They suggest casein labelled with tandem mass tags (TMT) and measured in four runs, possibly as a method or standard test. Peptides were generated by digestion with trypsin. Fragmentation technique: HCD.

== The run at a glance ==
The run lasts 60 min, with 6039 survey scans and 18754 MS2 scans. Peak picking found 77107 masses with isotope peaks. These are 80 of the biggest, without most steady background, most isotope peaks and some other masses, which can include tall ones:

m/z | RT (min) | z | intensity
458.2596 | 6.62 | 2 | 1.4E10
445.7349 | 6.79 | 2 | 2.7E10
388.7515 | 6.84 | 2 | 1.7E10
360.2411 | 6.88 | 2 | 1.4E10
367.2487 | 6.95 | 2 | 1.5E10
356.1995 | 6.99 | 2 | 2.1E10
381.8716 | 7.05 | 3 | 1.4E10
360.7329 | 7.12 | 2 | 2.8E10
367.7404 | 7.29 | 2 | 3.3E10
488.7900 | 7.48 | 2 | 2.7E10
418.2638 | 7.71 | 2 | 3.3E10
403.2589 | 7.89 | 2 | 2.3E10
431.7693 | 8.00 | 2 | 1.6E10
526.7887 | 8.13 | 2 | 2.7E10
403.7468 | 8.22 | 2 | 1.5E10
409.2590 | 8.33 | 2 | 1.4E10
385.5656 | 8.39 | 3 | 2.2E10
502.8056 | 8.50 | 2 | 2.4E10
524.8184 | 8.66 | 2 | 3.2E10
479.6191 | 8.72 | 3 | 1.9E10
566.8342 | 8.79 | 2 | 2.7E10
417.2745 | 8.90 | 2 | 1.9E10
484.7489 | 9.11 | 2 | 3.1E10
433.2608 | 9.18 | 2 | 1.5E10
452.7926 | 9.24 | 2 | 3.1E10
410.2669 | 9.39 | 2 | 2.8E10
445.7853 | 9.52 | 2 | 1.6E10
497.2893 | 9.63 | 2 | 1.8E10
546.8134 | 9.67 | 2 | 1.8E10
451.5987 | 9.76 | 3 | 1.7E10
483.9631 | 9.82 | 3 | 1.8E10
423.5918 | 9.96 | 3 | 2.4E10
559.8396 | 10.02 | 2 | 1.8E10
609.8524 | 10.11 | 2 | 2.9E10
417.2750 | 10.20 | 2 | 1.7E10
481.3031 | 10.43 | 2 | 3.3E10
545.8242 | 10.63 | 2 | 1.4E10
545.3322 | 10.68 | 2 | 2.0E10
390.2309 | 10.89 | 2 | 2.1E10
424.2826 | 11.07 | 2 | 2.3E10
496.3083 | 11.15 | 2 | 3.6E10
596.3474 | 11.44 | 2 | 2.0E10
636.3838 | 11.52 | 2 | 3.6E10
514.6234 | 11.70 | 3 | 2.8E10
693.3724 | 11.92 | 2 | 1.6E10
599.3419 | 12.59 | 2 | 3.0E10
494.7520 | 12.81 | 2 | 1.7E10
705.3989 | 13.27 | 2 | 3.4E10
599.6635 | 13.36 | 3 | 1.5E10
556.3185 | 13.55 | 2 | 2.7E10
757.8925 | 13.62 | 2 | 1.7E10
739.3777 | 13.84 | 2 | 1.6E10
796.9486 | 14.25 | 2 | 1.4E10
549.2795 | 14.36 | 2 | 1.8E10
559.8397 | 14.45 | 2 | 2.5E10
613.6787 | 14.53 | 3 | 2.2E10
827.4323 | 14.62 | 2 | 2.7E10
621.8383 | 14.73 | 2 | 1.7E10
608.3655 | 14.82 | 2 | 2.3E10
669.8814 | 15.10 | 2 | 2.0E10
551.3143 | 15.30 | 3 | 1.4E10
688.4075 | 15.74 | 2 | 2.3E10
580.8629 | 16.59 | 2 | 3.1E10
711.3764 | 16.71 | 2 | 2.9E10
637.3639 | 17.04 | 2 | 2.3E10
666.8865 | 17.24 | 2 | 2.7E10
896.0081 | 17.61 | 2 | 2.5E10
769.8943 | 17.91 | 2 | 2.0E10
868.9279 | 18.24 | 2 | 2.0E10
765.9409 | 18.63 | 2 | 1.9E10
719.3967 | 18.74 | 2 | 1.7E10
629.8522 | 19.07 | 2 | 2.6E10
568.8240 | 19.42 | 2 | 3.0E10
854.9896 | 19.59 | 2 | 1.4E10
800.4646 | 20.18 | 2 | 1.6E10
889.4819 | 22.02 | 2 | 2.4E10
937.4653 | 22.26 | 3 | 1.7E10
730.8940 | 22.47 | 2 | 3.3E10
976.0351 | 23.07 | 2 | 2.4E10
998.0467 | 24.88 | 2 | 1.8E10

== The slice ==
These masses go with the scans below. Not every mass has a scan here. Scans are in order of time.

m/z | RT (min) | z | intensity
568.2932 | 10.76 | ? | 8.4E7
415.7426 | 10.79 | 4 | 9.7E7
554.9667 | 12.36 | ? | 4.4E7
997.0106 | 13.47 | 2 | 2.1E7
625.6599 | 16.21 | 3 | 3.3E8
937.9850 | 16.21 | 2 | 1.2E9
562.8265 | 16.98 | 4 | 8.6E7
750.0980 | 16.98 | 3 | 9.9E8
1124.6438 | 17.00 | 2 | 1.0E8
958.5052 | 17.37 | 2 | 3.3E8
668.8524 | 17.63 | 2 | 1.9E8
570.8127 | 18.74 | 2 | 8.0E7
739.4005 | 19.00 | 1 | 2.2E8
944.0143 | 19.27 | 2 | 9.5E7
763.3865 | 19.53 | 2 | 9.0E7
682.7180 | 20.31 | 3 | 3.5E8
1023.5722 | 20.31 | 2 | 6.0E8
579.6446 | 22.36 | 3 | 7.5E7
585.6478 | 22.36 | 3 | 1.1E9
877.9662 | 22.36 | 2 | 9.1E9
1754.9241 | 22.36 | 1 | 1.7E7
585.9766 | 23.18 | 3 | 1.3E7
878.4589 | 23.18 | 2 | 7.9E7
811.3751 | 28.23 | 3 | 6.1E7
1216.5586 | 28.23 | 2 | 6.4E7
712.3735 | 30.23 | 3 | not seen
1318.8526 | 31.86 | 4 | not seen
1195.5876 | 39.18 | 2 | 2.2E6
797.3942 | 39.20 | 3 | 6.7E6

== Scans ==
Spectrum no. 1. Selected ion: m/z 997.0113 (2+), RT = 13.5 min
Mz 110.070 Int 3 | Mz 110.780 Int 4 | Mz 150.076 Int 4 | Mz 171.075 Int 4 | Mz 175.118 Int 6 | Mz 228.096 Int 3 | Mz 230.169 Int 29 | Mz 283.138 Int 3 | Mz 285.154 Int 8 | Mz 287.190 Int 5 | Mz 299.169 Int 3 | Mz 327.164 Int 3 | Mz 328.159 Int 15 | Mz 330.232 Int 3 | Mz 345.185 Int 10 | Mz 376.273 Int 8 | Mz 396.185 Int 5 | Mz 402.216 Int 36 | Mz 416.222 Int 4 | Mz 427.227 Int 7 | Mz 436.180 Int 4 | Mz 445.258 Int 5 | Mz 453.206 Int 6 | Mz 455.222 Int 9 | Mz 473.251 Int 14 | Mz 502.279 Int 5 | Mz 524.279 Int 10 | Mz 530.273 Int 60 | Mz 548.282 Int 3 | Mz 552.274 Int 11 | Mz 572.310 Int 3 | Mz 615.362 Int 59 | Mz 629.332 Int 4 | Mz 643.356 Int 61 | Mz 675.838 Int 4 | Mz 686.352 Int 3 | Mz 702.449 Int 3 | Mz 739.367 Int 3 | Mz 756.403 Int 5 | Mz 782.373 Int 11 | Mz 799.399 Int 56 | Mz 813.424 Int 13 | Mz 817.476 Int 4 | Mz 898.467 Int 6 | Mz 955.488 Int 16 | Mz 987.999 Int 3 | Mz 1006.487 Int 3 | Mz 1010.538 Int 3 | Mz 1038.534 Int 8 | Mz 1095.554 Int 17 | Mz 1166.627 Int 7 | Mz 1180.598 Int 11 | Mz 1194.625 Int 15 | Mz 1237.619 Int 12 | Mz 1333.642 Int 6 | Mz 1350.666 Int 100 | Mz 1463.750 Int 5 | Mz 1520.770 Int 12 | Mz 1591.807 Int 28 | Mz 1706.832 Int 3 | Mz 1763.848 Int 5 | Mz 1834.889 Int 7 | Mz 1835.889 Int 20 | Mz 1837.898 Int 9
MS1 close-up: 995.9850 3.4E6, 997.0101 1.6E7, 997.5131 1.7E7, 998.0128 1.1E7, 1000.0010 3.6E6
Top hit: (tmt)-GDAGLP(ox)GPQGVP(ox)GGVGSPGR, medium; (tmt)-GDAGLP(ox)GPQGVPGGVGSP(ox)GR, very low
These differ only in where the modification sits.
Matched peaks for the first candidate: 175.118 is y1, 416.222 is y4, 572.310 is y6, 629.332 is y7, 686.352 is y8, 799.399 is y9, 898.467 is y10, 955.488 is y11, 1180.598 is y13, 1237.619 is y14, 1350.666 is y15, 675.838 is y15^2, 1463.750 is y16, 1591.807 is y18, 1706.832 is y19, 287.190 is b1, 402.216 is b2, 473.251 is b3, 530.273 is b4, 643.356 is b5, 756.403 is b6, 813.424 is b7, 1038.534 is b9, 1095.554 is b10, 1194.625 is b11, 1520.770 is b15, 782.373 is y9-17, 1333.642 is y15-17, 445.258 is a3, 502.279 is a4, 615.362 is a5, 1010.538 is a9, 1166.627 is a11, 987.999 is prec-18^2, 171.075 is int. P(ox)G, 228.096 is int. P(ox)GG, 283.138 is int. GPQ, 285.154 is int. QGV, 327.164 is int. GVP(ox)G, 396.185 is int. P(ox)GPQ, 453.206 is int. P(ox)GPQG, 552.274 is int. P(ox)GPQGV, 230.169 is tag ion

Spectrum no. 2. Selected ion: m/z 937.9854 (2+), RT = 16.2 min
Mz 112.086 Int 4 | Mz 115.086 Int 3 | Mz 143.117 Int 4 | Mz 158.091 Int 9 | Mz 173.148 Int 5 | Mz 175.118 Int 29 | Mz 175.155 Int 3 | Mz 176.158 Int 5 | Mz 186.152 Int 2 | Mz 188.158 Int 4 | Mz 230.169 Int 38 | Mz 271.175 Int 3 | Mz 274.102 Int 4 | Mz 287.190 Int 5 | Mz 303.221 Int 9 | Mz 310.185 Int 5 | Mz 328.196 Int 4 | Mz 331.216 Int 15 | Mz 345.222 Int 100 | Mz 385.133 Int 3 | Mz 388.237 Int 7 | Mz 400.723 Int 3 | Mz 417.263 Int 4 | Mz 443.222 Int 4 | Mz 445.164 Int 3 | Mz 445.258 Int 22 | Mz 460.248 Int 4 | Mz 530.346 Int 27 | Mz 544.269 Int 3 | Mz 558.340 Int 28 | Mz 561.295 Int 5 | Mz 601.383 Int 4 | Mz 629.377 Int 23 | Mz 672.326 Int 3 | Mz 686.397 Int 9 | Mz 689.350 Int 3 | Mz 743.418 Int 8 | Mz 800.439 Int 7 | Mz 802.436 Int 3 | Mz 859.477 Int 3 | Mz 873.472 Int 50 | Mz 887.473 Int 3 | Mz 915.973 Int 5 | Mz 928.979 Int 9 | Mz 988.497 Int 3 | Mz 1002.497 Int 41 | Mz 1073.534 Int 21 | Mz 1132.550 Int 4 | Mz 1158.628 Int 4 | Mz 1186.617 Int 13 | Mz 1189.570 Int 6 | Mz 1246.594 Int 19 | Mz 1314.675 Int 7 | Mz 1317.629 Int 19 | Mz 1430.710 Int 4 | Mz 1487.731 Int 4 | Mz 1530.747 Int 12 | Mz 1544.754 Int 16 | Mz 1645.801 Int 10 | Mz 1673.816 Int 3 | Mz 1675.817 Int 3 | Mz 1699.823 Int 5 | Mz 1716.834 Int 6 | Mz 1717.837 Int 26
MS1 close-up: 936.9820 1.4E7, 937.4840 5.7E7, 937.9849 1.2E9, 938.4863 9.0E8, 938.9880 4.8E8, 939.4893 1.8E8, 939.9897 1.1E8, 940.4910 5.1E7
Top hit: (tmt)-TGGLAGGGSDALQTDGLR, high
Matched peaks: 175.118 is y1, 345.222 is y3, 460.248 is y4, 561.295 is y5, 689.350 is y6, 802.436 is y7, 873.472 is y8, 988.497 is y9, 1132.550 is y11, 1189.570 is y12, 1246.594 is y13, 1317.629 is y14, 1430.710 is y15, 1487.731 is y16, 1544.754 is y17, 331.216 is b1, 388.237 is b2, 445.258 is b3, 558.340 is b4, 629.377 is b5, 686.397 is b6, 743.418 is b7, 800.439 is b8, 887.473 is b9, 1002.497 is b10, 1073.534 is b11, 1186.617 is b12, 1314.675 is b13, 1530.747 is b15, 158.091 is y1-17, 271.175 is y2-17, 328.196 is y3-17, 443.222 is y4-17, 544.269 is y5-17, 672.326 is y6-17, 303.221 is a1, 417.263 is a3, 530.346 is a4, 601.383 is a5, 859.477 is a9, 1158.628 is a12, 928.979 is prec-18^2, 274.102 is int. SDA, 112.086 is imm. R-17, 230.169 is tag ion

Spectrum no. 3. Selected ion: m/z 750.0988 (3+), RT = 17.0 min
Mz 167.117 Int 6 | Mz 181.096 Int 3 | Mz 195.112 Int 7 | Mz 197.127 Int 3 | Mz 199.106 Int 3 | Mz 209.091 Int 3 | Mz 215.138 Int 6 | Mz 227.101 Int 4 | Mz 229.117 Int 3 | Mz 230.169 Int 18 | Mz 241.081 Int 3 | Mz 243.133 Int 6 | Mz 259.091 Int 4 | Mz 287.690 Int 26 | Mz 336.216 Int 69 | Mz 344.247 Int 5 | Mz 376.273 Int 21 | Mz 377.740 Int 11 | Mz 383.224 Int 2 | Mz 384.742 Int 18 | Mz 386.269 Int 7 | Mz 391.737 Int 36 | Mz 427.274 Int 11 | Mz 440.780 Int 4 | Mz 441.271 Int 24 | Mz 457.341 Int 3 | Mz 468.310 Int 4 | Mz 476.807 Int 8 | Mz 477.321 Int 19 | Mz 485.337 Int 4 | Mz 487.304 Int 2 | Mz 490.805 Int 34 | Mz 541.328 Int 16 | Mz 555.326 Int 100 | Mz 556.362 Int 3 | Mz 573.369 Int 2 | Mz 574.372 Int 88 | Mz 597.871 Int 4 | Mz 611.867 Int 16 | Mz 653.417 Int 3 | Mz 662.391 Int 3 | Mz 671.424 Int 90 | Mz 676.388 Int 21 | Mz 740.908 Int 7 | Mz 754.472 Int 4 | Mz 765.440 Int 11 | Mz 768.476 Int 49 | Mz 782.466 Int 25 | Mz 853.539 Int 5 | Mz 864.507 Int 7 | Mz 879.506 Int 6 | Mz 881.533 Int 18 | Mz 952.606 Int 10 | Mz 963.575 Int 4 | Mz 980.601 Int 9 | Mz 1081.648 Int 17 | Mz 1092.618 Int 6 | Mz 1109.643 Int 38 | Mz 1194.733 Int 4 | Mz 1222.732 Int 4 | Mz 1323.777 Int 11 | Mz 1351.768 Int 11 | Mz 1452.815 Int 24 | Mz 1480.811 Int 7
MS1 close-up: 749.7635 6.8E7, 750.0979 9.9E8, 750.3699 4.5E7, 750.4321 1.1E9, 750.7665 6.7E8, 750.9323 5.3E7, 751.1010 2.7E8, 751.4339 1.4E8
Top hit: (tmt)-RVPAEVVEIEEPPPTK(tmt), high
Matched peaks: 376.273 is y1, 477.321 is y2, 574.372 is y3, 287.690 is y3^2, 671.424 is y4, 336.216 is y4^2, 768.476 is y5, 384.742 is y5^2, 386.269 is b1, 485.337 is b2, 782.466 is b5, 391.737 is b5^2, 881.533 is b6, 441.271 is b6^2, 980.601 is b7, 490.805 is b7^2, 1109.643 is b8, 555.326 is b8^2, 1222.732 is b9, 611.867 is b9^2, 1351.768 is b10, 676.388 is b10^2, 1480.811 is b11, 740.908 is b11^2, 556.362 is y3-18, 653.417 is y4-18, 879.506 is y6-18, 468.310 is b2-17, 765.440 is b5-17, 383.224 is b5-17^2, 864.507 is b6-17, 963.575 is b7-17, 1092.618 is b8-17, 457.341 is a2, 754.472 is a5, 853.539 is a6, 952.606 is a7, 1081.648 is a8, 1194.733 is a9, 1323.777 is a10, 1452.815 is a11, 167.117 is int. PP-28, 181.096 is int. PT-18, 195.112 is int. PP, 197.127 is int. VP, 199.106 is int. PT, 209.091 is int. EP-18, 215.138 is int. EI-28, 227.101 is int. EP, 229.117 is int. EV, 241.081 is int. EE-18, 243.133 is int. EI, 259.091 is int. EE, 230.169 is tag ion

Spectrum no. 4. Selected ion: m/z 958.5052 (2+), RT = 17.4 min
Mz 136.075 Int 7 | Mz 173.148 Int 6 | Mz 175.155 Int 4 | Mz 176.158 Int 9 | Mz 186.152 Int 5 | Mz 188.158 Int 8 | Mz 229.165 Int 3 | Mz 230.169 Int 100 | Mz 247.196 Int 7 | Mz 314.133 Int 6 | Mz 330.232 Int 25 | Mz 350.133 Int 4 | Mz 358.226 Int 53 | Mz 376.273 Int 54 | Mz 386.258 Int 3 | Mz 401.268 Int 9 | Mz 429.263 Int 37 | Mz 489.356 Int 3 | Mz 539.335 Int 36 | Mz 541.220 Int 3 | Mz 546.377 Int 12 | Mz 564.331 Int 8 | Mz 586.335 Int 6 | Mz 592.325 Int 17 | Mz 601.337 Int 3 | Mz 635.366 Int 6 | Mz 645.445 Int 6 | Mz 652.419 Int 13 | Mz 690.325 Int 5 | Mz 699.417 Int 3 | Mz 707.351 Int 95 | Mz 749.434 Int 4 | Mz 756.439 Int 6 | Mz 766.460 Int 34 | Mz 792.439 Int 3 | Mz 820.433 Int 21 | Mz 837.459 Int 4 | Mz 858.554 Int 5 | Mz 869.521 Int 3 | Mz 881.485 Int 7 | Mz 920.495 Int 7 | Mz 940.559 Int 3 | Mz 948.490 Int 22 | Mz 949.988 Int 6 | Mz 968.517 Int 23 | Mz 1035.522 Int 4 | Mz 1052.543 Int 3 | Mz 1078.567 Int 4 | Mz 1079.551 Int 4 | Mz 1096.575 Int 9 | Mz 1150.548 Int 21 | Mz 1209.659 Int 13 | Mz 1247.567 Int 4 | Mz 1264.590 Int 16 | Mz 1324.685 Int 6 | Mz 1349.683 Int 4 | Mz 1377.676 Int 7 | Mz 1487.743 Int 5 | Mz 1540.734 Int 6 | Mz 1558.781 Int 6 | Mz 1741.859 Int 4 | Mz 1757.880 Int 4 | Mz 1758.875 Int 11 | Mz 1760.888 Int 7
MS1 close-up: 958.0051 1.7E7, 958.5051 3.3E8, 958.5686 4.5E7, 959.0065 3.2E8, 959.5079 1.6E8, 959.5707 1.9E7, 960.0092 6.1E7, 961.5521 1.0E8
Top hit: (tmt)-QAYDLQSDNLYK(tmt), low; (tmt)-QAYDLQSDNIYK(tmt), low
The I/L forms fit the peaks equally well.
Matched peaks for the first candidate: 376.273 is y1, 539.335 is y2, 652.419 is y3, 766.460 is y4, 881.485 is y5, 968.517 is y6, 1096.575 is y7, 1209.659 is y8, 1324.685 is y9, 1487.743 is y10, 1558.781 is y11, 358.226 is b1, 429.263 is b2, 592.325 is b3, 707.351 is b4, 820.433 is b5, 948.490 is b6, 1035.522 is b7, 1150.548 is b8, 1264.590 is b9, 1377.676 is b10, 1540.734 is b11, 749.434 is y4-17, 1078.567 is y7-18, 1079.551 is y7-17, 690.325 is b4-17, 1247.567 is b9-17, 330.232 is a1, 401.268 is a2, 564.331 is a3, 792.439 is a5, 920.495 is a6, 1349.683 is a10, 949.988 is prec-17^2, 350.133 is int. AYD, 136.075 is imm. Y, 230.169 is tag ion

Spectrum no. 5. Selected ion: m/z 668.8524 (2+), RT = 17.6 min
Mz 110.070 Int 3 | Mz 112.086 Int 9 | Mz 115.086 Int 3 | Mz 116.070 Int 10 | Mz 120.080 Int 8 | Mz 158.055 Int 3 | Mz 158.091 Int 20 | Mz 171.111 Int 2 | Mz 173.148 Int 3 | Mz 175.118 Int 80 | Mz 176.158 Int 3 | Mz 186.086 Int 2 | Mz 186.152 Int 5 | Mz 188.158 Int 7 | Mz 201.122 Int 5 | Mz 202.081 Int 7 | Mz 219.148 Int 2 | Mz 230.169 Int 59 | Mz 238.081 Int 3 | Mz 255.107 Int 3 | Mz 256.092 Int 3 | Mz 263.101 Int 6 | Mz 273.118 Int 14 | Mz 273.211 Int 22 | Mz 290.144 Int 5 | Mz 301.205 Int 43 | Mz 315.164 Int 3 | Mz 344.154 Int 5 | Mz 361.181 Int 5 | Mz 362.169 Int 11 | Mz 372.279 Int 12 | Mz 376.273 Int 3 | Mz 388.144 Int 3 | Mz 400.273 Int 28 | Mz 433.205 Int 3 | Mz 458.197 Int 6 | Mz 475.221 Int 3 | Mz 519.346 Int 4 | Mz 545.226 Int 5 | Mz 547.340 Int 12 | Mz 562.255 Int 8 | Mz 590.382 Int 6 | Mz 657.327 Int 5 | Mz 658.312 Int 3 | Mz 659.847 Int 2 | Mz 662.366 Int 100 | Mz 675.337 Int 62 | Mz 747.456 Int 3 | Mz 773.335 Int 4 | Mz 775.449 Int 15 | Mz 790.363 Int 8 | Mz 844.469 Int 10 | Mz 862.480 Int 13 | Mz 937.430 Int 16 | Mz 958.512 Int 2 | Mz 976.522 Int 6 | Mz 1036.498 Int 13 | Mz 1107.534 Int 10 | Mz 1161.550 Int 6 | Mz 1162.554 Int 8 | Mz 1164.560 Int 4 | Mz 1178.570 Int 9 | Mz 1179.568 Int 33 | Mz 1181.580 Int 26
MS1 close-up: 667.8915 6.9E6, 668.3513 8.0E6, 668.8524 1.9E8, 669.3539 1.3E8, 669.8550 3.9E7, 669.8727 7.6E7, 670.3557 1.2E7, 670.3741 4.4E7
Top hit: (tmt)-AVFDISNADR, high
Matched peaks: 175.118 is y1, 290.144 is y2, 361.181 is y3, 475.221 is y4, 562.255 is y5, 675.337 is y6, 790.363 is y7, 937.430 is y8, 1036.498 is y9, 301.205 is b1, 400.273 is b2, 547.340 is b3, 662.366 is b4, 775.449 is b5, 862.480 is b6, 976.522 is b7, 158.091 is y1-17, 273.118 is y2-17, 344.154 is y3-17, 458.197 is y4-17, 545.226 is y5-17, 657.327 is y6-18, 658.312 is y6-17, 773.335 is y7-17, 844.469 is b6-18, 958.512 is b7-18, 273.211 is a1, 372.279 is a2, 519.346 is a3, 747.456 is a5, 659.847 is prec-18^2, 186.086 is int. NA, 201.122 is int. IS, 202.081 is int. SN, 263.101 is int. FD, 315.164 is int. ISN, 362.169 is int. VFD, 388.144 is int. SNAD, 112.086 is imm. R-17, 120.080 is imm. F, 230.169 is tag ion

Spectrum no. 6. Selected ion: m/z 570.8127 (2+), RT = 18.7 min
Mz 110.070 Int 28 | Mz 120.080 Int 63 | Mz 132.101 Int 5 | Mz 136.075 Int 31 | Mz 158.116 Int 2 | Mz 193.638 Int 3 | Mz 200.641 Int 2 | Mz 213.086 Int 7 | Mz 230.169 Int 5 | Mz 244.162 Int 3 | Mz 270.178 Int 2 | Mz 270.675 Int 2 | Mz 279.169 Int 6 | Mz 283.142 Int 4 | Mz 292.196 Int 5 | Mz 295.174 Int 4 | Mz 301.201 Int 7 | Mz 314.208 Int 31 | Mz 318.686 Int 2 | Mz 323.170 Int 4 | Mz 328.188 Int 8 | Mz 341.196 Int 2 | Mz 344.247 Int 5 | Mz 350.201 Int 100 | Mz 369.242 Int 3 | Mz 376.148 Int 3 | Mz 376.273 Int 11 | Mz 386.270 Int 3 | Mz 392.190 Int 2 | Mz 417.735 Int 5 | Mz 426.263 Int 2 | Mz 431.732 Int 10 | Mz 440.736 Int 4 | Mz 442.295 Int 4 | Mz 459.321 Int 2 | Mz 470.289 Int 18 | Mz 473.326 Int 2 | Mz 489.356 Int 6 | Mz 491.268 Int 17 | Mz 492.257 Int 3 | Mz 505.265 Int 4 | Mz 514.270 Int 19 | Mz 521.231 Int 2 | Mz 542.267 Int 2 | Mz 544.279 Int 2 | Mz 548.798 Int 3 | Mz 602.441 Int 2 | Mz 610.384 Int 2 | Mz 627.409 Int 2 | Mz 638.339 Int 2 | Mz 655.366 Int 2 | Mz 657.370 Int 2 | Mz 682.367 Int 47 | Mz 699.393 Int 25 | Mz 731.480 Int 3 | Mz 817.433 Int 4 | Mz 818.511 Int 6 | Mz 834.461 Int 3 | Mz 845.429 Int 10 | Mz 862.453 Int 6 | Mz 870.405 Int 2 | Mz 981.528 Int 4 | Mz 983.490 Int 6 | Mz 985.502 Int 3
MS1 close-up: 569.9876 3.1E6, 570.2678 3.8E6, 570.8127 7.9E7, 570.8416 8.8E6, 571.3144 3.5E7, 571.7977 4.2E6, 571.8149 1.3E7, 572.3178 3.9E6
Top hit: (tmt)-RTPDYFL, fairly high
Matched peaks: 132.101 is y1, 279.169 is y2, 386.270 is b1, 699.393 is b4, 350.201 is b4^2, 862.453 is b5, 431.732 is b5^2, 505.265 is b6^2, 470.289 is b2-17, 682.367 is b4-17, 341.196 is b4-18^2, 845.429 is b5-17, 459.321 is a2, 834.461 is a5, 213.086 is int. PD, 376.148 is int. PDY, 120.080 is imm. F, 136.075 is imm. Y, 230.169 is tag ion

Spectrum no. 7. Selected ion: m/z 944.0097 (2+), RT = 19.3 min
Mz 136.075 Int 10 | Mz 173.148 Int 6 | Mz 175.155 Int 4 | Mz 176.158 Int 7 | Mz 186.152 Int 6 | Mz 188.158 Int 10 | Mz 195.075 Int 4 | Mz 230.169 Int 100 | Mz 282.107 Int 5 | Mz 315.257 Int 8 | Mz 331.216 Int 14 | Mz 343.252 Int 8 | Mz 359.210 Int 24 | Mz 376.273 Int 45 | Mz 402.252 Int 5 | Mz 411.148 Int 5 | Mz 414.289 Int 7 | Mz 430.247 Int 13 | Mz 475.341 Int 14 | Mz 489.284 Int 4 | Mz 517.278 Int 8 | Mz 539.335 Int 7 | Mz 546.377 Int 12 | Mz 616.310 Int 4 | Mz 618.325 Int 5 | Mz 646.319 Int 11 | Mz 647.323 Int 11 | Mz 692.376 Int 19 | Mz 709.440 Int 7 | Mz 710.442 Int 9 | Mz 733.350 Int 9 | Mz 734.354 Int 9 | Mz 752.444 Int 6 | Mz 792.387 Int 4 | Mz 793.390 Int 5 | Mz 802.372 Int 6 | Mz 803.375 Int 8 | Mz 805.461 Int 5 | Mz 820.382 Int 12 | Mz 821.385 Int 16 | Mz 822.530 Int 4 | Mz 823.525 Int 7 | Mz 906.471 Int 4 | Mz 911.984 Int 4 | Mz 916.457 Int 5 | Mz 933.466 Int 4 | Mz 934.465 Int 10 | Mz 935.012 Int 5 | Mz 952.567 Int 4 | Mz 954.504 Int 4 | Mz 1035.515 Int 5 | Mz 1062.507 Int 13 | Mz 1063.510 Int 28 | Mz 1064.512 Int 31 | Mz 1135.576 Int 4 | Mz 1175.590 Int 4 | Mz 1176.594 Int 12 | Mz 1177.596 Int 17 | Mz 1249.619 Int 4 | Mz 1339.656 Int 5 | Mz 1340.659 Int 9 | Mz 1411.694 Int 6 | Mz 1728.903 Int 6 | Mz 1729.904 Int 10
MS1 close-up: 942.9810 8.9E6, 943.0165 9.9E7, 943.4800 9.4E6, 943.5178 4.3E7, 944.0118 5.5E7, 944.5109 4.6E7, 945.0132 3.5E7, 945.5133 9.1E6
Top hit: (tmt)-IAYDLQSDNVYK(tmt), high
Matched peaks: 376.273 is y1, 539.335 is y2, 752.444 is y4, 954.504 is y6, 343.252 is b1, 414.289 is b2, 692.376 is b4, 805.461 is b5, 1135.576 is b8, 1249.619 is b9, 647.323 is y9-17^2, 315.257 is a1, 935.012 is prec-18^2, 136.075 is imm. Y, 230.169 is tag ion

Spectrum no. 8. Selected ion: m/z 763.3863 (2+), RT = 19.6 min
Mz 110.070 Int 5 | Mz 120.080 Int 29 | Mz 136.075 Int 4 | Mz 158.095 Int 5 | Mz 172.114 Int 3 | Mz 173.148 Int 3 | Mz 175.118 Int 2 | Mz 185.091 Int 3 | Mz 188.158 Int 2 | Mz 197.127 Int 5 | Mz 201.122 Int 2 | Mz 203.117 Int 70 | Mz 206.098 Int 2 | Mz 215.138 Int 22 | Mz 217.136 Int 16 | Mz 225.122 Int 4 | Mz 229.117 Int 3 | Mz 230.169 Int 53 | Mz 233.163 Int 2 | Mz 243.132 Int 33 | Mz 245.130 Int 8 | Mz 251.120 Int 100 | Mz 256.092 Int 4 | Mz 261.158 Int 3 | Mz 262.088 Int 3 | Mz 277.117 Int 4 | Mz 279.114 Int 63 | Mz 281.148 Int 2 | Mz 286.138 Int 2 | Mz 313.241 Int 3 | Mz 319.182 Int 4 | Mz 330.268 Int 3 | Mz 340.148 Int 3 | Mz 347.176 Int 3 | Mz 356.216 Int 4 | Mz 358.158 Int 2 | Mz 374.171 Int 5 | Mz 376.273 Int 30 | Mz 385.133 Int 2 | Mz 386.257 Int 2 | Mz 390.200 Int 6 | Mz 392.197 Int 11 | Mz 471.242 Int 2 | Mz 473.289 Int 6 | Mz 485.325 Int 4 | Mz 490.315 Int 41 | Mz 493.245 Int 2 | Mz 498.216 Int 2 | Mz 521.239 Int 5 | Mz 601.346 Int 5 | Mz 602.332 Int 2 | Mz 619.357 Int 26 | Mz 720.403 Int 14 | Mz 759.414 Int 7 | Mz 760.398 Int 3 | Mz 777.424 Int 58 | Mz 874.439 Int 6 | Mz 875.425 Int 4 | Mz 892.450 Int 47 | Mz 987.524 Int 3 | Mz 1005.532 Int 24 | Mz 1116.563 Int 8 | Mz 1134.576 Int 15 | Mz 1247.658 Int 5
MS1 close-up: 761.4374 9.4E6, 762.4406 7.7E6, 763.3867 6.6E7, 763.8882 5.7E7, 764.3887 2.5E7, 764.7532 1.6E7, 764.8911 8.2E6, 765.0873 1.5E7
Top hit: FMIELDGTENK(tmt), high
Matched peaks: 376.273 is y1, 490.315 is y2, 619.357 is y3, 720.403 is y4, 777.424 is y5, 892.450 is y6, 1005.532 is y7, 1134.576 is y8, 1247.658 is y9, 279.114 is b2, 392.197 is b3, 521.239 is b4, 473.289 is y2-17, 601.346 is y3-18, 602.332 is y3-17, 759.414 is y5-18, 760.398 is y5-17, 874.439 is y6-18, 875.425 is y6-17, 987.524 is y7-18, 1116.563 is y8-18, 251.120 is a2, 493.245 is a4, 201.122 is int. LD-28, 215.138 is int. IE-28, 217.136 is int. MI-28, 225.122 is int. IE-18, 229.117 is int. LD, 243.132 is int. IE, 245.130 is int. MI, 286.138 is int. LDG, 340.148 is int. ELD-18, 356.216 is int. IEL, 358.158 is int. ELD, 374.171 is int. MIE, 471.242 is int. IELD, 120.080 is imm. F, 230.169 is tag ion

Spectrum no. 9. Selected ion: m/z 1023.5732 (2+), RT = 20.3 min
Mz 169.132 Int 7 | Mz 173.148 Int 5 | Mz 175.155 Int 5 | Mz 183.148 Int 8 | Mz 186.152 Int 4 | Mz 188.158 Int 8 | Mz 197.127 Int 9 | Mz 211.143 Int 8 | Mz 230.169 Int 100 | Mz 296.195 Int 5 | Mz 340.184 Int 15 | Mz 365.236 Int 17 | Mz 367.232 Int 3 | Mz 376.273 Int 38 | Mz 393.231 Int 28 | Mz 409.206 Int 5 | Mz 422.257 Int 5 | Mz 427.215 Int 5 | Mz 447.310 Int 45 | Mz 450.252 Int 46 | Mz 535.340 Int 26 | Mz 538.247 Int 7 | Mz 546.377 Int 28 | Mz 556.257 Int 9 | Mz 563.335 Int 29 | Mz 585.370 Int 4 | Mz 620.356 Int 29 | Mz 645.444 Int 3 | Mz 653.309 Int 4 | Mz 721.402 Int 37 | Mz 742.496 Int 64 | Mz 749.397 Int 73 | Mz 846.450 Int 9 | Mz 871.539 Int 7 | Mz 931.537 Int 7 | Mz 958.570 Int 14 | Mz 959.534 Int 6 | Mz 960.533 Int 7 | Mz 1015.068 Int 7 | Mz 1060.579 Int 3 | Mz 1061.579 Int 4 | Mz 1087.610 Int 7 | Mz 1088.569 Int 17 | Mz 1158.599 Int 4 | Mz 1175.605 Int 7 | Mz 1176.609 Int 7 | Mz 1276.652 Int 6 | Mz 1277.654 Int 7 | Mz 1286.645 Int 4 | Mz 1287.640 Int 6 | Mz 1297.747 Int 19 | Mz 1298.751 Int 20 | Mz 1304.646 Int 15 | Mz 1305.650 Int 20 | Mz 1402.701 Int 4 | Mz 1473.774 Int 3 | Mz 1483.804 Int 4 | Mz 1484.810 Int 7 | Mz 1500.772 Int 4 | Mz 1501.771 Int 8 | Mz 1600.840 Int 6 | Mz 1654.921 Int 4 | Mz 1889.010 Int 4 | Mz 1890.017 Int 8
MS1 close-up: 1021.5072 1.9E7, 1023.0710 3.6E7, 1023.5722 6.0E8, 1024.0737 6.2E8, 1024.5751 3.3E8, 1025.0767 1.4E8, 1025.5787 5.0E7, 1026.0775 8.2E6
Top hit: (tmt)-YGIGEPLESEPVVAK(tmt), high
Matched peaks: 376.273 is y1, 447.310 is y2, 546.377 is y3, 645.444 is y4, 742.496 is y5, 871.539 is y6, 958.570 is y7, 1087.610 is y8, 1297.747 is y10, 1483.804 is y12, 393.231 is b1, 450.252 is b2, 563.335 is b3, 620.356 is b4, 749.397 is b5, 846.450 is b6, 959.534 is b7, 1088.569 is b8, 1175.605 is b9, 1304.646 is b10, 1500.772 is b12, 1286.645 is b10-18, 365.236 is a1, 422.257 is a2, 535.340 is a3, 721.402 is a5, 931.537 is a7, 1060.579 is a8, 1276.652 is a10, 1015.068 is prec-17^2, 169.132 is int. PV-28, 183.148 is int. PL-28, 197.127 is int. PV, 211.143 is int. PL, 296.195 is int. PVV, 340.184 is int. EPL, 367.232 is int. PVVA, 427.215 is int. PLES, 556.257 is int. PLESE, 653.309 is int. PLESEP, 230.169 is tag ion, 960.533 is b7 isotope, 1176.609 is b9 isotope, 1277.654 is a10 isotope, 1287.640 is b10-18 isotope, 1298.751 is y10 isotope, 1305.650 is b10 isotope, 1484.810 is y12 isotope

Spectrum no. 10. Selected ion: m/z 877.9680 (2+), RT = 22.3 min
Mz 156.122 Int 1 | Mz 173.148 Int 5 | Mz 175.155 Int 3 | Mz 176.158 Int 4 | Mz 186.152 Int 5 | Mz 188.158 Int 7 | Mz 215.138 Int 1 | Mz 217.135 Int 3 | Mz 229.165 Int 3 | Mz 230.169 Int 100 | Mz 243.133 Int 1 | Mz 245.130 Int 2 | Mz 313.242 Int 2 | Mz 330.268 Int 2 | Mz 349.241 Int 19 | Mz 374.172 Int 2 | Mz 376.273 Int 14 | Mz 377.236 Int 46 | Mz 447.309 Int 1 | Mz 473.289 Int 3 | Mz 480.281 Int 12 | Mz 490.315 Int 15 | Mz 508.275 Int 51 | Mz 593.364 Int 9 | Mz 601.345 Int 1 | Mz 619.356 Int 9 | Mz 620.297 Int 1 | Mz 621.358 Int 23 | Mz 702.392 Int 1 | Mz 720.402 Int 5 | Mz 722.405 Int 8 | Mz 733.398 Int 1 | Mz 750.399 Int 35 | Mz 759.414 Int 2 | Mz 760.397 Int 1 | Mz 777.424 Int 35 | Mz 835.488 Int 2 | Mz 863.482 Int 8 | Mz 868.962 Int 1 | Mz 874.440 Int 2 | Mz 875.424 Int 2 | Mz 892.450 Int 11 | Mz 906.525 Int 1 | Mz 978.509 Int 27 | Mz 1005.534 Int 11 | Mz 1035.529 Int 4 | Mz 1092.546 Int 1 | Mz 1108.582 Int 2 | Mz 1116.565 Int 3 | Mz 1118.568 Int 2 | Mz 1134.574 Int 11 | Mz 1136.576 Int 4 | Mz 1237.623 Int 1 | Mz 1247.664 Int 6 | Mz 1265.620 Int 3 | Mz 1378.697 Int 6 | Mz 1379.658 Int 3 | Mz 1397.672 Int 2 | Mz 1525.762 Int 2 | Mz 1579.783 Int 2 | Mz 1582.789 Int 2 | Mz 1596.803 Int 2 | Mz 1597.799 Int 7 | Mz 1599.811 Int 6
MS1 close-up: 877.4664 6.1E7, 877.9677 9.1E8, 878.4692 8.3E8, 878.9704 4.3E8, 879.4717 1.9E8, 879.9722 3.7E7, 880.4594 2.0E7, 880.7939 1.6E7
Compared with scan 8, the neutral mass is about 229.16 Da heavier. Recurring here: that scan's y2, y3, y4, y5, y6, y7, y8 and y9. Moved by the same mass: scan 8's b2 to 508.275, b3 to 621.358, b4 to 750.399.
Top hit: (tmt)-FMIELDGTENK(tmt), high
Matched peaks: 376.273 is y1, 490.315 is y2, 619.356 is y3, 720.402 is y4, 777.424 is y5, 892.450 is y6, 1005.534 is y7, 1134.574 is y8, 1247.664 is y9, 1378.697 is y10, 377.236 is b1, 508.275 is b2, 621.358 is b3, 750.399 is b4, 863.482 is b5, 978.509 is b6, 1035.529 is b7, 1136.576 is b8, 1265.620 is b9, 1379.658 is b10, 473.289 is y2-17, 601.345 is y3-18, 702.392 is y4-18, 759.414 is y5-18, 760.397 is y5-17, 874.440 is y6-18, 875.424 is y6-17, 1116.565 is y8-18, 1118.568 is b8-18, 349.241 is a1, 480.281 is a2, 593.364 is a3, 722.405 is a4, 835.488 is a5, 1108.582 is a8, 1237.623 is a9, 868.962 is prec-18^2, 215.138 is int. IE-28, 217.135 is int. MI-28, 243.133 is int. IE, 245.130 is int. MI, 374.172 is int. MIE, 230.169 is tag ion

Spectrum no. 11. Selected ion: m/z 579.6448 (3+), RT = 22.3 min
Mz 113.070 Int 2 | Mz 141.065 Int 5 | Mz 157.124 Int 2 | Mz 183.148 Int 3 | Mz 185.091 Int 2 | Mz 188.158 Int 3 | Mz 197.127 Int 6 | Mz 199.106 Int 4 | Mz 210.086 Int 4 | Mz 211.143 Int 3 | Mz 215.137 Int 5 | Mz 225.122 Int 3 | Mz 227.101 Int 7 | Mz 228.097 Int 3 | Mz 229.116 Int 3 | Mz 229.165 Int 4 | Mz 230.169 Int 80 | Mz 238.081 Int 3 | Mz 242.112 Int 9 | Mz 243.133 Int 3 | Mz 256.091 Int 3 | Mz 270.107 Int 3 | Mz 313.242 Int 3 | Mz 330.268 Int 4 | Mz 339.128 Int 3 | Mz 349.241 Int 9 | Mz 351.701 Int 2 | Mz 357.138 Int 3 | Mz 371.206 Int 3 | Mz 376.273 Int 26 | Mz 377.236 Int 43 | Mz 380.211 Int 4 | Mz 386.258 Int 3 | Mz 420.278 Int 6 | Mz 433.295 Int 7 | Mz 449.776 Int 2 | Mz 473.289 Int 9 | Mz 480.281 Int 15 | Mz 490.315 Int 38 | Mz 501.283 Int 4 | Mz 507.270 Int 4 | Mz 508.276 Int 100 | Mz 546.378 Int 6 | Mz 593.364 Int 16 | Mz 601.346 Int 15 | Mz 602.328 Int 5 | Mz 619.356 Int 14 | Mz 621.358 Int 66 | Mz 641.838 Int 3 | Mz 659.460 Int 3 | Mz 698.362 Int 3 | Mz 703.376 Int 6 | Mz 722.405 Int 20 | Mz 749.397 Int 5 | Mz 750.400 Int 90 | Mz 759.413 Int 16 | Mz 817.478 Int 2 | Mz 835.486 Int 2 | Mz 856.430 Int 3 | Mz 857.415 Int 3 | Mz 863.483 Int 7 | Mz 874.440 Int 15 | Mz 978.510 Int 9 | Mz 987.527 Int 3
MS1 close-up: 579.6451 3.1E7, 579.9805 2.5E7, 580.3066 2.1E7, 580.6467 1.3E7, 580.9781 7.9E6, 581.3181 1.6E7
Compared with scan 10, the neutral mass is about 18.01 Da lighter. The peaks in common include scan 10's b2, b3, b4, b5, b6, y1, y2 and y3. Shifted by that mass: that scan's y5 to 759.413, y6 to 874.440, y7 to 987.527.
Top hit: (tmt)-FMIELDGT(-h2o)ENK(tmt), fairly high
Matched peaks: 376.273 is y1, 490.315 is y2, 619.356 is y3, 351.701 is y4^2, 759.413 is y5, 380.211 is y5^2, 874.440 is y6, 987.527 is y7, 377.236 is b1, 508.276 is b2, 621.358 is b3, 750.400 is b4, 863.483 is b5, 978.510 is b6, 473.289 is y2-17, 601.346 is y3-18, 602.328 is y3-17, 371.206 is y5-18^2, 856.430 is y6-18, 857.415 is y6-17, 349.241 is a1, 480.281 is a2, 593.364 is a3, 722.405 is a4, 835.486 is a5, 113.070 is int. GT(-h2o)-28, 141.065 is int. GT(-h2o), 215.137 is int. IE-28, 225.122 is int. IE-18, 229.116 is int. LD, 238.081 is int. DGT(-h2o)-18, 243.133 is int. IE, 256.091 is int. DGT(-h2o), 270.107 is int. GT(-h2o)E, 230.169 is tag ion

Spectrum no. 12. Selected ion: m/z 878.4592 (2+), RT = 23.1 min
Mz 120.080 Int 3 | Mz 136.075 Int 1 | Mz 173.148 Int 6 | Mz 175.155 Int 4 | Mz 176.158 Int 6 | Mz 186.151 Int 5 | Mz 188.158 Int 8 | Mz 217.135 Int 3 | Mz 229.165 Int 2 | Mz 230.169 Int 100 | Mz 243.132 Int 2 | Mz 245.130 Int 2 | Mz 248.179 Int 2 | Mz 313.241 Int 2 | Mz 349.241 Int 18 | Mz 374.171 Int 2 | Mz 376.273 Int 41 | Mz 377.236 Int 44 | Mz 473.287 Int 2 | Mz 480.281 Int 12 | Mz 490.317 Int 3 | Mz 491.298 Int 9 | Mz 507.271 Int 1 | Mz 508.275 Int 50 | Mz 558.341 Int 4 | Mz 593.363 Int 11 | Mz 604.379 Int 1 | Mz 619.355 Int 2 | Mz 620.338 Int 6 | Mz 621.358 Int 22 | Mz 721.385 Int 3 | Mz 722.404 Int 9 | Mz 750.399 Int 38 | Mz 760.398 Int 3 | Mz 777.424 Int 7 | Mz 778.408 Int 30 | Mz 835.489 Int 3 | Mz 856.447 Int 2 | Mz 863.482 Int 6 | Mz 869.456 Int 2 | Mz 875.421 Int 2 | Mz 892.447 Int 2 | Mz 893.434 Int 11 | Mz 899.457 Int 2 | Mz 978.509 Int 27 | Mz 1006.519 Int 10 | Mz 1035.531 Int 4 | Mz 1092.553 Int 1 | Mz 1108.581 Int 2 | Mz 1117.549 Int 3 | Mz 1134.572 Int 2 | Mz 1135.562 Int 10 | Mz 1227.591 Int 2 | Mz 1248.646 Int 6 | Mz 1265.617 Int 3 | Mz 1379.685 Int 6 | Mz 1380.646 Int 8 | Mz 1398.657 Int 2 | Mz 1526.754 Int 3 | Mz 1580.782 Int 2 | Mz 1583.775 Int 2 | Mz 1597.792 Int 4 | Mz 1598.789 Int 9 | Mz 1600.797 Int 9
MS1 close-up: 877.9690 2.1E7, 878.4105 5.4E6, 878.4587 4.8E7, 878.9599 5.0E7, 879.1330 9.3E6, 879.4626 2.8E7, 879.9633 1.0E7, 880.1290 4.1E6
Against scan 10, this peptide measures about 0.98 Da heavier. Recurring here: scan 10's b2, b3, b4, b5, b6, b7, b9 and y1. Shifted by that mass: that scan's b10 to 1380.646, y2 to 491.298, y3 to 620.338, y4 to 721.385, y5 to 778.408.
Top hit: (tmt)-FMIELDGTEN(deam)K(tmt), high
Matched peaks: 376.273 is y1, 491.298 is y2, 620.338 is y3, 721.385 is y4, 778.408 is y5, 893.434 is y6, 1006.519 is y7, 1135.562 is y8, 1248.646 is y9, 1379.685 is y10, 377.236 is b1, 508.275 is b2, 621.358 is b3, 750.399 is b4, 863.482 is b5, 978.509 is b6, 1035.531 is b7, 1265.617 is b9, 1380.646 is b10, 473.287 is y2-18, 760.398 is y5-18, 875.421 is y6-18, 1117.549 is y8-18, 349.241 is a1, 480.281 is a2, 593.363 is a3, 722.404 is a4, 835.489 is a5, 869.456 is prec-18^2, 217.135 is int. MI-28, 243.132 is int. IE, 245.130 is int. MI, 374.171 is int. MIE, 120.080 is imm. F, 230.169 is tag ion

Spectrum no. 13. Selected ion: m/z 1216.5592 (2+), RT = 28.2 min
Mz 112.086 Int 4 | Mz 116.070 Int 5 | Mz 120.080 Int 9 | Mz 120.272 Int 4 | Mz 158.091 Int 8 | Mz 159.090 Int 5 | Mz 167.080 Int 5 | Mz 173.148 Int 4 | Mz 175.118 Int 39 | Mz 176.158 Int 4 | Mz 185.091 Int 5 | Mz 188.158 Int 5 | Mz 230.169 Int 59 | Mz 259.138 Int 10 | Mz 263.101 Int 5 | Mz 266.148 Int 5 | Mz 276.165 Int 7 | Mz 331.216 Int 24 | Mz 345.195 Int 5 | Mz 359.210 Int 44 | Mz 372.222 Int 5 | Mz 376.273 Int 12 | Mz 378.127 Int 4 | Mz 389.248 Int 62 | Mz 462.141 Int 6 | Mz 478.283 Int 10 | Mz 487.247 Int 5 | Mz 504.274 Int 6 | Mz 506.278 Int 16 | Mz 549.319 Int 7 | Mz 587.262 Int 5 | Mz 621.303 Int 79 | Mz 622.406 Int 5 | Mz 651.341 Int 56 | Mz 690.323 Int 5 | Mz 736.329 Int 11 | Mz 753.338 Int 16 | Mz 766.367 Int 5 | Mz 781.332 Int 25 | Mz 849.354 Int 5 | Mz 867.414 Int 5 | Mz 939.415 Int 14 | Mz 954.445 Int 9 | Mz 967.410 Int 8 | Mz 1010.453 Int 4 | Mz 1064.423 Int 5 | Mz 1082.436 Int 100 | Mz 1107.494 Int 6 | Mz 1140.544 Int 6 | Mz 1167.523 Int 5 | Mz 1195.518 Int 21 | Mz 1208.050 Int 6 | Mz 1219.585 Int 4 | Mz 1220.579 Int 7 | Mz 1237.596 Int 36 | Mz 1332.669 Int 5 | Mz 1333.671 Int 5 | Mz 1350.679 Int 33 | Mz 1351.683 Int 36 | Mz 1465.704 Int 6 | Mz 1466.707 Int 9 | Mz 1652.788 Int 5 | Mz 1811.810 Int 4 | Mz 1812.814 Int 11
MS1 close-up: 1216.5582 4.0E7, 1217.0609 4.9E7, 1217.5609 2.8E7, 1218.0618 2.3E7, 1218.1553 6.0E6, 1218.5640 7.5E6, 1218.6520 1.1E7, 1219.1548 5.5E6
Top hit: (tmt)-EFDC(cam)WDLPSVSTDFDLTR, high
Matched peaks: 175.118 is y1, 276.165 is y2, 389.248 is y3, 504.274 is y4, 651.341 is y5, 766.367 is y6, 867.414 is y7, 954.445 is y8, 1140.544 is y10, 1237.596 is y11, 1350.679 is y12, 1465.704 is y13, 1811.810 is y15, 359.210 is b1, 506.278 is b2, 621.303 is b3, 781.332 is b4, 967.410 is b5, 1082.436 is b6, 1195.518 is b7, 158.091 is y1-17, 259.138 is y2-17, 372.222 is y3-17, 487.247 is y4-17, 1219.585 is y11-18, 1220.579 is y11-17, 1332.669 is y12-18, 1064.423 is b6-18, 331.216 is a1, 478.283 is a2, 753.338 is a4, 939.415 is a5, 1167.523 is a7, 1208.050 is prec-17^2, 167.080 is int. PS-18, 185.091 is int. PS, 263.101 is int. FD, 378.127 is int. DFD, 462.141 is int. DC(cam)W, 587.262 is int. PSVSTD, 112.086 is imm. R-17, 120.080 is imm. F, 159.090 is imm. W, 230.169 is tag ion, 1333.671 is y12-18 isotope, 1351.683 is y12 isotope, 1466.707 is y13 isotope

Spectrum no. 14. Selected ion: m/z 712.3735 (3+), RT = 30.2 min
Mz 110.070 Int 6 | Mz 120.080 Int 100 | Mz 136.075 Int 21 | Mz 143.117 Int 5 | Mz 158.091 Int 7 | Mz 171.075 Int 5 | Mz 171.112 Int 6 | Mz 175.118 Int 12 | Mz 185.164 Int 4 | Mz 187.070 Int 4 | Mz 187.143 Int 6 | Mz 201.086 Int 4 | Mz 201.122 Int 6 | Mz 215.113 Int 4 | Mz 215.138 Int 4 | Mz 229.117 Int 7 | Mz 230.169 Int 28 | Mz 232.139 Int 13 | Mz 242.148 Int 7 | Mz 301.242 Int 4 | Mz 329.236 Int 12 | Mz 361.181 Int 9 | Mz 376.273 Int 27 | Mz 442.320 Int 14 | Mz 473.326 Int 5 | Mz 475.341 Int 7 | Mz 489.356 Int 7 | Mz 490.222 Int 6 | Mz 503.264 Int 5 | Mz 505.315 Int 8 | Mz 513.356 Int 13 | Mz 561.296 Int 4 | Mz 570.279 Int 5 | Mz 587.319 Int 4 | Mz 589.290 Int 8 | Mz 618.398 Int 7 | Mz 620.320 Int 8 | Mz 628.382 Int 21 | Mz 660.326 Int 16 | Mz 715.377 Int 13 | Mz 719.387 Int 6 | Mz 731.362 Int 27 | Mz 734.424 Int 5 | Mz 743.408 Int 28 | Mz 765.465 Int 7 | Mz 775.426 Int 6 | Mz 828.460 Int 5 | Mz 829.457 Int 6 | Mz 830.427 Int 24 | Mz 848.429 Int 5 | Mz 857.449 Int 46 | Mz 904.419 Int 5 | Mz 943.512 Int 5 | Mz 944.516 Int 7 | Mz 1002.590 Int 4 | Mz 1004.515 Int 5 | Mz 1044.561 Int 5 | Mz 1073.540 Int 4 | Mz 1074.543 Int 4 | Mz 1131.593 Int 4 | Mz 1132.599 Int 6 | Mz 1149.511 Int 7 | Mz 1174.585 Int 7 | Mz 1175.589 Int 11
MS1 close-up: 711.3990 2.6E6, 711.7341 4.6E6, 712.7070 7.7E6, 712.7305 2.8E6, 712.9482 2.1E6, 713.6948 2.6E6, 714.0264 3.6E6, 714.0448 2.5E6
Top hit: (tmt)-VLADDNFSTIVAAVEEGR, high
Matched peaks: 175.118 is y1, 232.139 is y2, 361.181 is y3, 490.222 is y4, 589.290 is y5, 660.326 is y6, 731.362 is y7, 830.427 is y8, 943.512 is y9, 1044.561 is y10, 1131.593 is y11, 329.236 is b1, 442.320 is b2, 513.356 is b3, 628.382 is b4, 743.408 is b5, 857.449 is b6, 1004.515 is b7, 158.091 is y1-17, 215.113 is y2-17, 1073.540 is b8-18, 1174.585 is b9-18, 301.242 is a1, 829.457 is a6, 143.117 is int. VA-28, 171.112 is int. VA, 187.070 is int. AD, 187.143 is int. TI-28, 201.122 is int. VE-28, 215.138 is int. TI, 229.117 is int. VE, 242.148 is int. VAA, 120.080 is imm. F, 230.169 is tag ion, 1074.543 is b8-18 isotope

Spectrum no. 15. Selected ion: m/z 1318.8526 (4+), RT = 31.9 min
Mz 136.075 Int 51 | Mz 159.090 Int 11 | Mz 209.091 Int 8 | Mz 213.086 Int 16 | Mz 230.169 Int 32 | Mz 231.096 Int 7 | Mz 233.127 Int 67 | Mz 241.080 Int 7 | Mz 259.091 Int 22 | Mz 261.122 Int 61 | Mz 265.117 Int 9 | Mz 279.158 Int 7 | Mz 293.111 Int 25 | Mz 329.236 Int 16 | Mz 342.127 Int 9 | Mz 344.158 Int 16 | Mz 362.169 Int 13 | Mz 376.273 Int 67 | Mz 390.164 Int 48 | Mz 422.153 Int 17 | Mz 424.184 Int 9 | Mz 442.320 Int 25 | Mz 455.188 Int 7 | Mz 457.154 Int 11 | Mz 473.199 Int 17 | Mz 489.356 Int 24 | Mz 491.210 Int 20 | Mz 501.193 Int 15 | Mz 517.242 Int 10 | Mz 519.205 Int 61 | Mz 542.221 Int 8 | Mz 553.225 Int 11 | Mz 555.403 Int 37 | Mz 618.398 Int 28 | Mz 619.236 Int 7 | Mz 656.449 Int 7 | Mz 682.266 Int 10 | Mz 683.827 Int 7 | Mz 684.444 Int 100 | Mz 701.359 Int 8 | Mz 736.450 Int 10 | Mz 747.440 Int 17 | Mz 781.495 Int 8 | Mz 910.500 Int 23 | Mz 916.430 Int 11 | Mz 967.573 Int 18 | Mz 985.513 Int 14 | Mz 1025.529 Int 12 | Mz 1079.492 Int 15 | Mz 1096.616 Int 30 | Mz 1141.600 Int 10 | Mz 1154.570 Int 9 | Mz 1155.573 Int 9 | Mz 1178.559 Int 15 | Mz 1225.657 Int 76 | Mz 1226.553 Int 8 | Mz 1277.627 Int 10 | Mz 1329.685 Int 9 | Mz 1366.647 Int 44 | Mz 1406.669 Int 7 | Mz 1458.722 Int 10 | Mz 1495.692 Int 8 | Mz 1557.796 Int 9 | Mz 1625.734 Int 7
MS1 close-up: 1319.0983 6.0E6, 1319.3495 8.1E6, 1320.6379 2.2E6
Top hit: (tmt)-VLIEPWEEPYEELETEPYTEPYEEPYYEEPDEDYEEIK(tmt) via the M+1 peak, fairly high
Matched peaks: 376.273 is y1, 489.356 is y2, 618.398 is y3, 747.440 is y4, 910.500 is y5, 1025.529 is y6, 1154.570 is y7, 1366.647 is y9, 683.827 is y9^2, 1495.692 is y10, 329.236 is b1, 442.320 is b2, 555.403 is b3, 684.444 is b4, 781.495 is b5, 967.573 is b6, 1096.616 is b7, 1225.657 is b8, 656.449 is a4, 213.086 is int. PD, 231.096 is int. ET, 233.127 is int. PY-28, 241.080 is int. EE-18, 259.091 is int. EE, 261.122 is int. PY, 265.117 is int. YT, 293.111 is int. YE, 342.127 is int. EPD, 344.158 is int. PYT-18, 362.169 is int. PYT, 390.164 is int. EPY, 422.153 is int. YEE, 424.184 is int. PYY, 457.154 is int. PDED, 491.210 is int. TEPY, 519.205 is int. EEPY, 542.221 is int. EPWE, 553.225 is int. EPYY, 682.266 is int. PYYEE, 136.075 is imm. Y, 159.090 is imm. W, 230.169 is tag ion, 1155.573 is y7 isotope

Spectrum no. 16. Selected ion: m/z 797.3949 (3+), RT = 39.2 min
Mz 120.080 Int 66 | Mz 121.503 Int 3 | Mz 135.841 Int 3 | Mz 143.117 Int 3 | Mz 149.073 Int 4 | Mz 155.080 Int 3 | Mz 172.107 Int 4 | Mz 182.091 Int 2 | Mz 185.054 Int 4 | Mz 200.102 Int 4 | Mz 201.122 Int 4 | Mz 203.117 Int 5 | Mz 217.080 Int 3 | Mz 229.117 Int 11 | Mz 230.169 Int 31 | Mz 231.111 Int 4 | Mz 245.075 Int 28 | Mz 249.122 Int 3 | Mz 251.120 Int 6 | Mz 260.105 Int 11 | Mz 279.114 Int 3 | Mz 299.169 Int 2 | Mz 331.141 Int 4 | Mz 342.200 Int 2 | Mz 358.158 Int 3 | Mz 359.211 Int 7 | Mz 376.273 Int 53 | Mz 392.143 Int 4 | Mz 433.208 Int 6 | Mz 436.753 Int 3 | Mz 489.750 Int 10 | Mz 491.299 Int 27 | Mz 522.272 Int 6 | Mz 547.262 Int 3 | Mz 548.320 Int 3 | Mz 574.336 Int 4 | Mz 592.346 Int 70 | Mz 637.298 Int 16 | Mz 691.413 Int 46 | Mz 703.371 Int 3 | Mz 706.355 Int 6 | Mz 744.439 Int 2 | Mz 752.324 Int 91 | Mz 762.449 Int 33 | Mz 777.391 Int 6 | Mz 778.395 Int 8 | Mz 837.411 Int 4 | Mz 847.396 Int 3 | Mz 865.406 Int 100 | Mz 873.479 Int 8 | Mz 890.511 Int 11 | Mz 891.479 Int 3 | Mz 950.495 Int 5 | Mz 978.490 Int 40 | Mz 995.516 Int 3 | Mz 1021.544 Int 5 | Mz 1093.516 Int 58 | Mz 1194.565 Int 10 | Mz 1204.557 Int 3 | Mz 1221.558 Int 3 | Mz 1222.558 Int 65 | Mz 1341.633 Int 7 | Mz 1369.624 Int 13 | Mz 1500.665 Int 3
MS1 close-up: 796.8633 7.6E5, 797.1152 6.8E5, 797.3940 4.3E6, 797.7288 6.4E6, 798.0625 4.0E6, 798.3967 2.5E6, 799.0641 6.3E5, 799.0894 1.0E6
Top hit: (tmt)-EYDDLLDEFMQAVTDK(tmt), high
Matched peaks: 376.273 is y1, 491.299 is y2, 592.346 is y3, 691.413 is y4, 762.449 is y5, 890.511 is y6, 1021.544 is y7, 359.211 is b1, 522.272 is b2, 637.298 is b3, 752.324 is b4, 865.406 is b5, 978.490 is b6, 1093.516 is b7, 1222.558 is b8, 1369.624 is b9, 1500.665 is b10, 574.336 is y3-18, 744.439 is y5-18, 873.479 is y6-17, 436.753 is y6-18^2, 847.396 is b5-18, 1204.557 is b8-18, 837.411 is a5, 950.495 is a6, 1194.565 is a8, 1341.633 is a9, 172.107 is int. QA-28, 200.102 is int. QA, 201.122 is int. VT, 217.080 is int. TD, 229.117 is int. DL, 245.075 is int. DE, 251.120 is int. FM-28, 260.105 is int. MQ, 279.114 is int. FM, 299.169 is int. QAV, 331.141 is int. MQA, 342.200 is int. DLL, 358.158 is int. LDE, 392.143 is int. DEF, 120.080 is imm. F, 230.169 is tag ion

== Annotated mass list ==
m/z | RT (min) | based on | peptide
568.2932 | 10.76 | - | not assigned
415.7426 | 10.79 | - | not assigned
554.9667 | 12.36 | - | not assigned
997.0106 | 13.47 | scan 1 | (tmt)-GDAGLP(ox)GPQGVP(ox)GGVGSPGR (site uncertain)
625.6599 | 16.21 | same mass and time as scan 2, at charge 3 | (tmt)-TGGLAGGGSDALQTDGLR
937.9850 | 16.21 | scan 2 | (tmt)-TGGLAGGGSDALQTDGLR
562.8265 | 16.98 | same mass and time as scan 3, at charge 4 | (tmt)-RVPAEVVEIEEPPPTK(tmt)
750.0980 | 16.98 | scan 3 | (tmt)-RVPAEVVEIEEPPPTK(tmt)
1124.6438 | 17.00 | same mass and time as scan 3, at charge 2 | (tmt)-RVPAEVVEIEEPPPTK(tmt)
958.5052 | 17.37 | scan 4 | (tmt)-QAYDLQSDNLYK(tmt) (I or L uncertain)
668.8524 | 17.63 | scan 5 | (tmt)-AVFDISNADR
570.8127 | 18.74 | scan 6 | (tmt)-RTPDYFL
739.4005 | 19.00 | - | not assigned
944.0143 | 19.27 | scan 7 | (tmt)-IAYDLQSDNVYK(tmt)
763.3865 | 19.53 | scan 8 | FMIELDGTENK(tmt)
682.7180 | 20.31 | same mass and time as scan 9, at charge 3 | (tmt)-YGIGEPLESEPVVAK(tmt)
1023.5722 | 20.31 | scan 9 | (tmt)-YGIGEPLESEPVVAK(tmt)
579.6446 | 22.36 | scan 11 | (tmt)-FMIELDGT(-h2o)ENK(tmt)
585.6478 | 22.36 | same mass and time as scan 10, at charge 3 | (tmt)-FMIELDGTENK(tmt)
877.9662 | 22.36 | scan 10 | (tmt)-FMIELDGTENK(tmt)
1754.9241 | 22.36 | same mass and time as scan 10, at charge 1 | (tmt)-FMIELDGTENK(tmt)
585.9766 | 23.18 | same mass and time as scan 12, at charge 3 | (tmt)-FMIELDGTEN(deam)K(tmt)
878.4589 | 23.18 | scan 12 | (tmt)-FMIELDGTEN(deam)K(tmt)
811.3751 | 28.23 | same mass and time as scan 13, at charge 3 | (tmt)-EFDC(cam)WDLPSVSTDFDLTR
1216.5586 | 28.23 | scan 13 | (tmt)-EFDC(cam)WDLPSVSTDFDLTR
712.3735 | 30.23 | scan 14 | (tmt)-VLADDNFSTIVAAVEEGR
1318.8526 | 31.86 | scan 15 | (tmt)-VLIEPWEEPYEELETEPYTEPYEEPYYEEPDEDYEEIK(tmt) via the M+1 peak
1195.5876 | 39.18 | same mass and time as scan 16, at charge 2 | (tmt)-EYDDLLDEFMQAVTDK(tmt)
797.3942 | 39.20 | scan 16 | (tmt)-EYDDLLDEFMQAVTDK(tmt)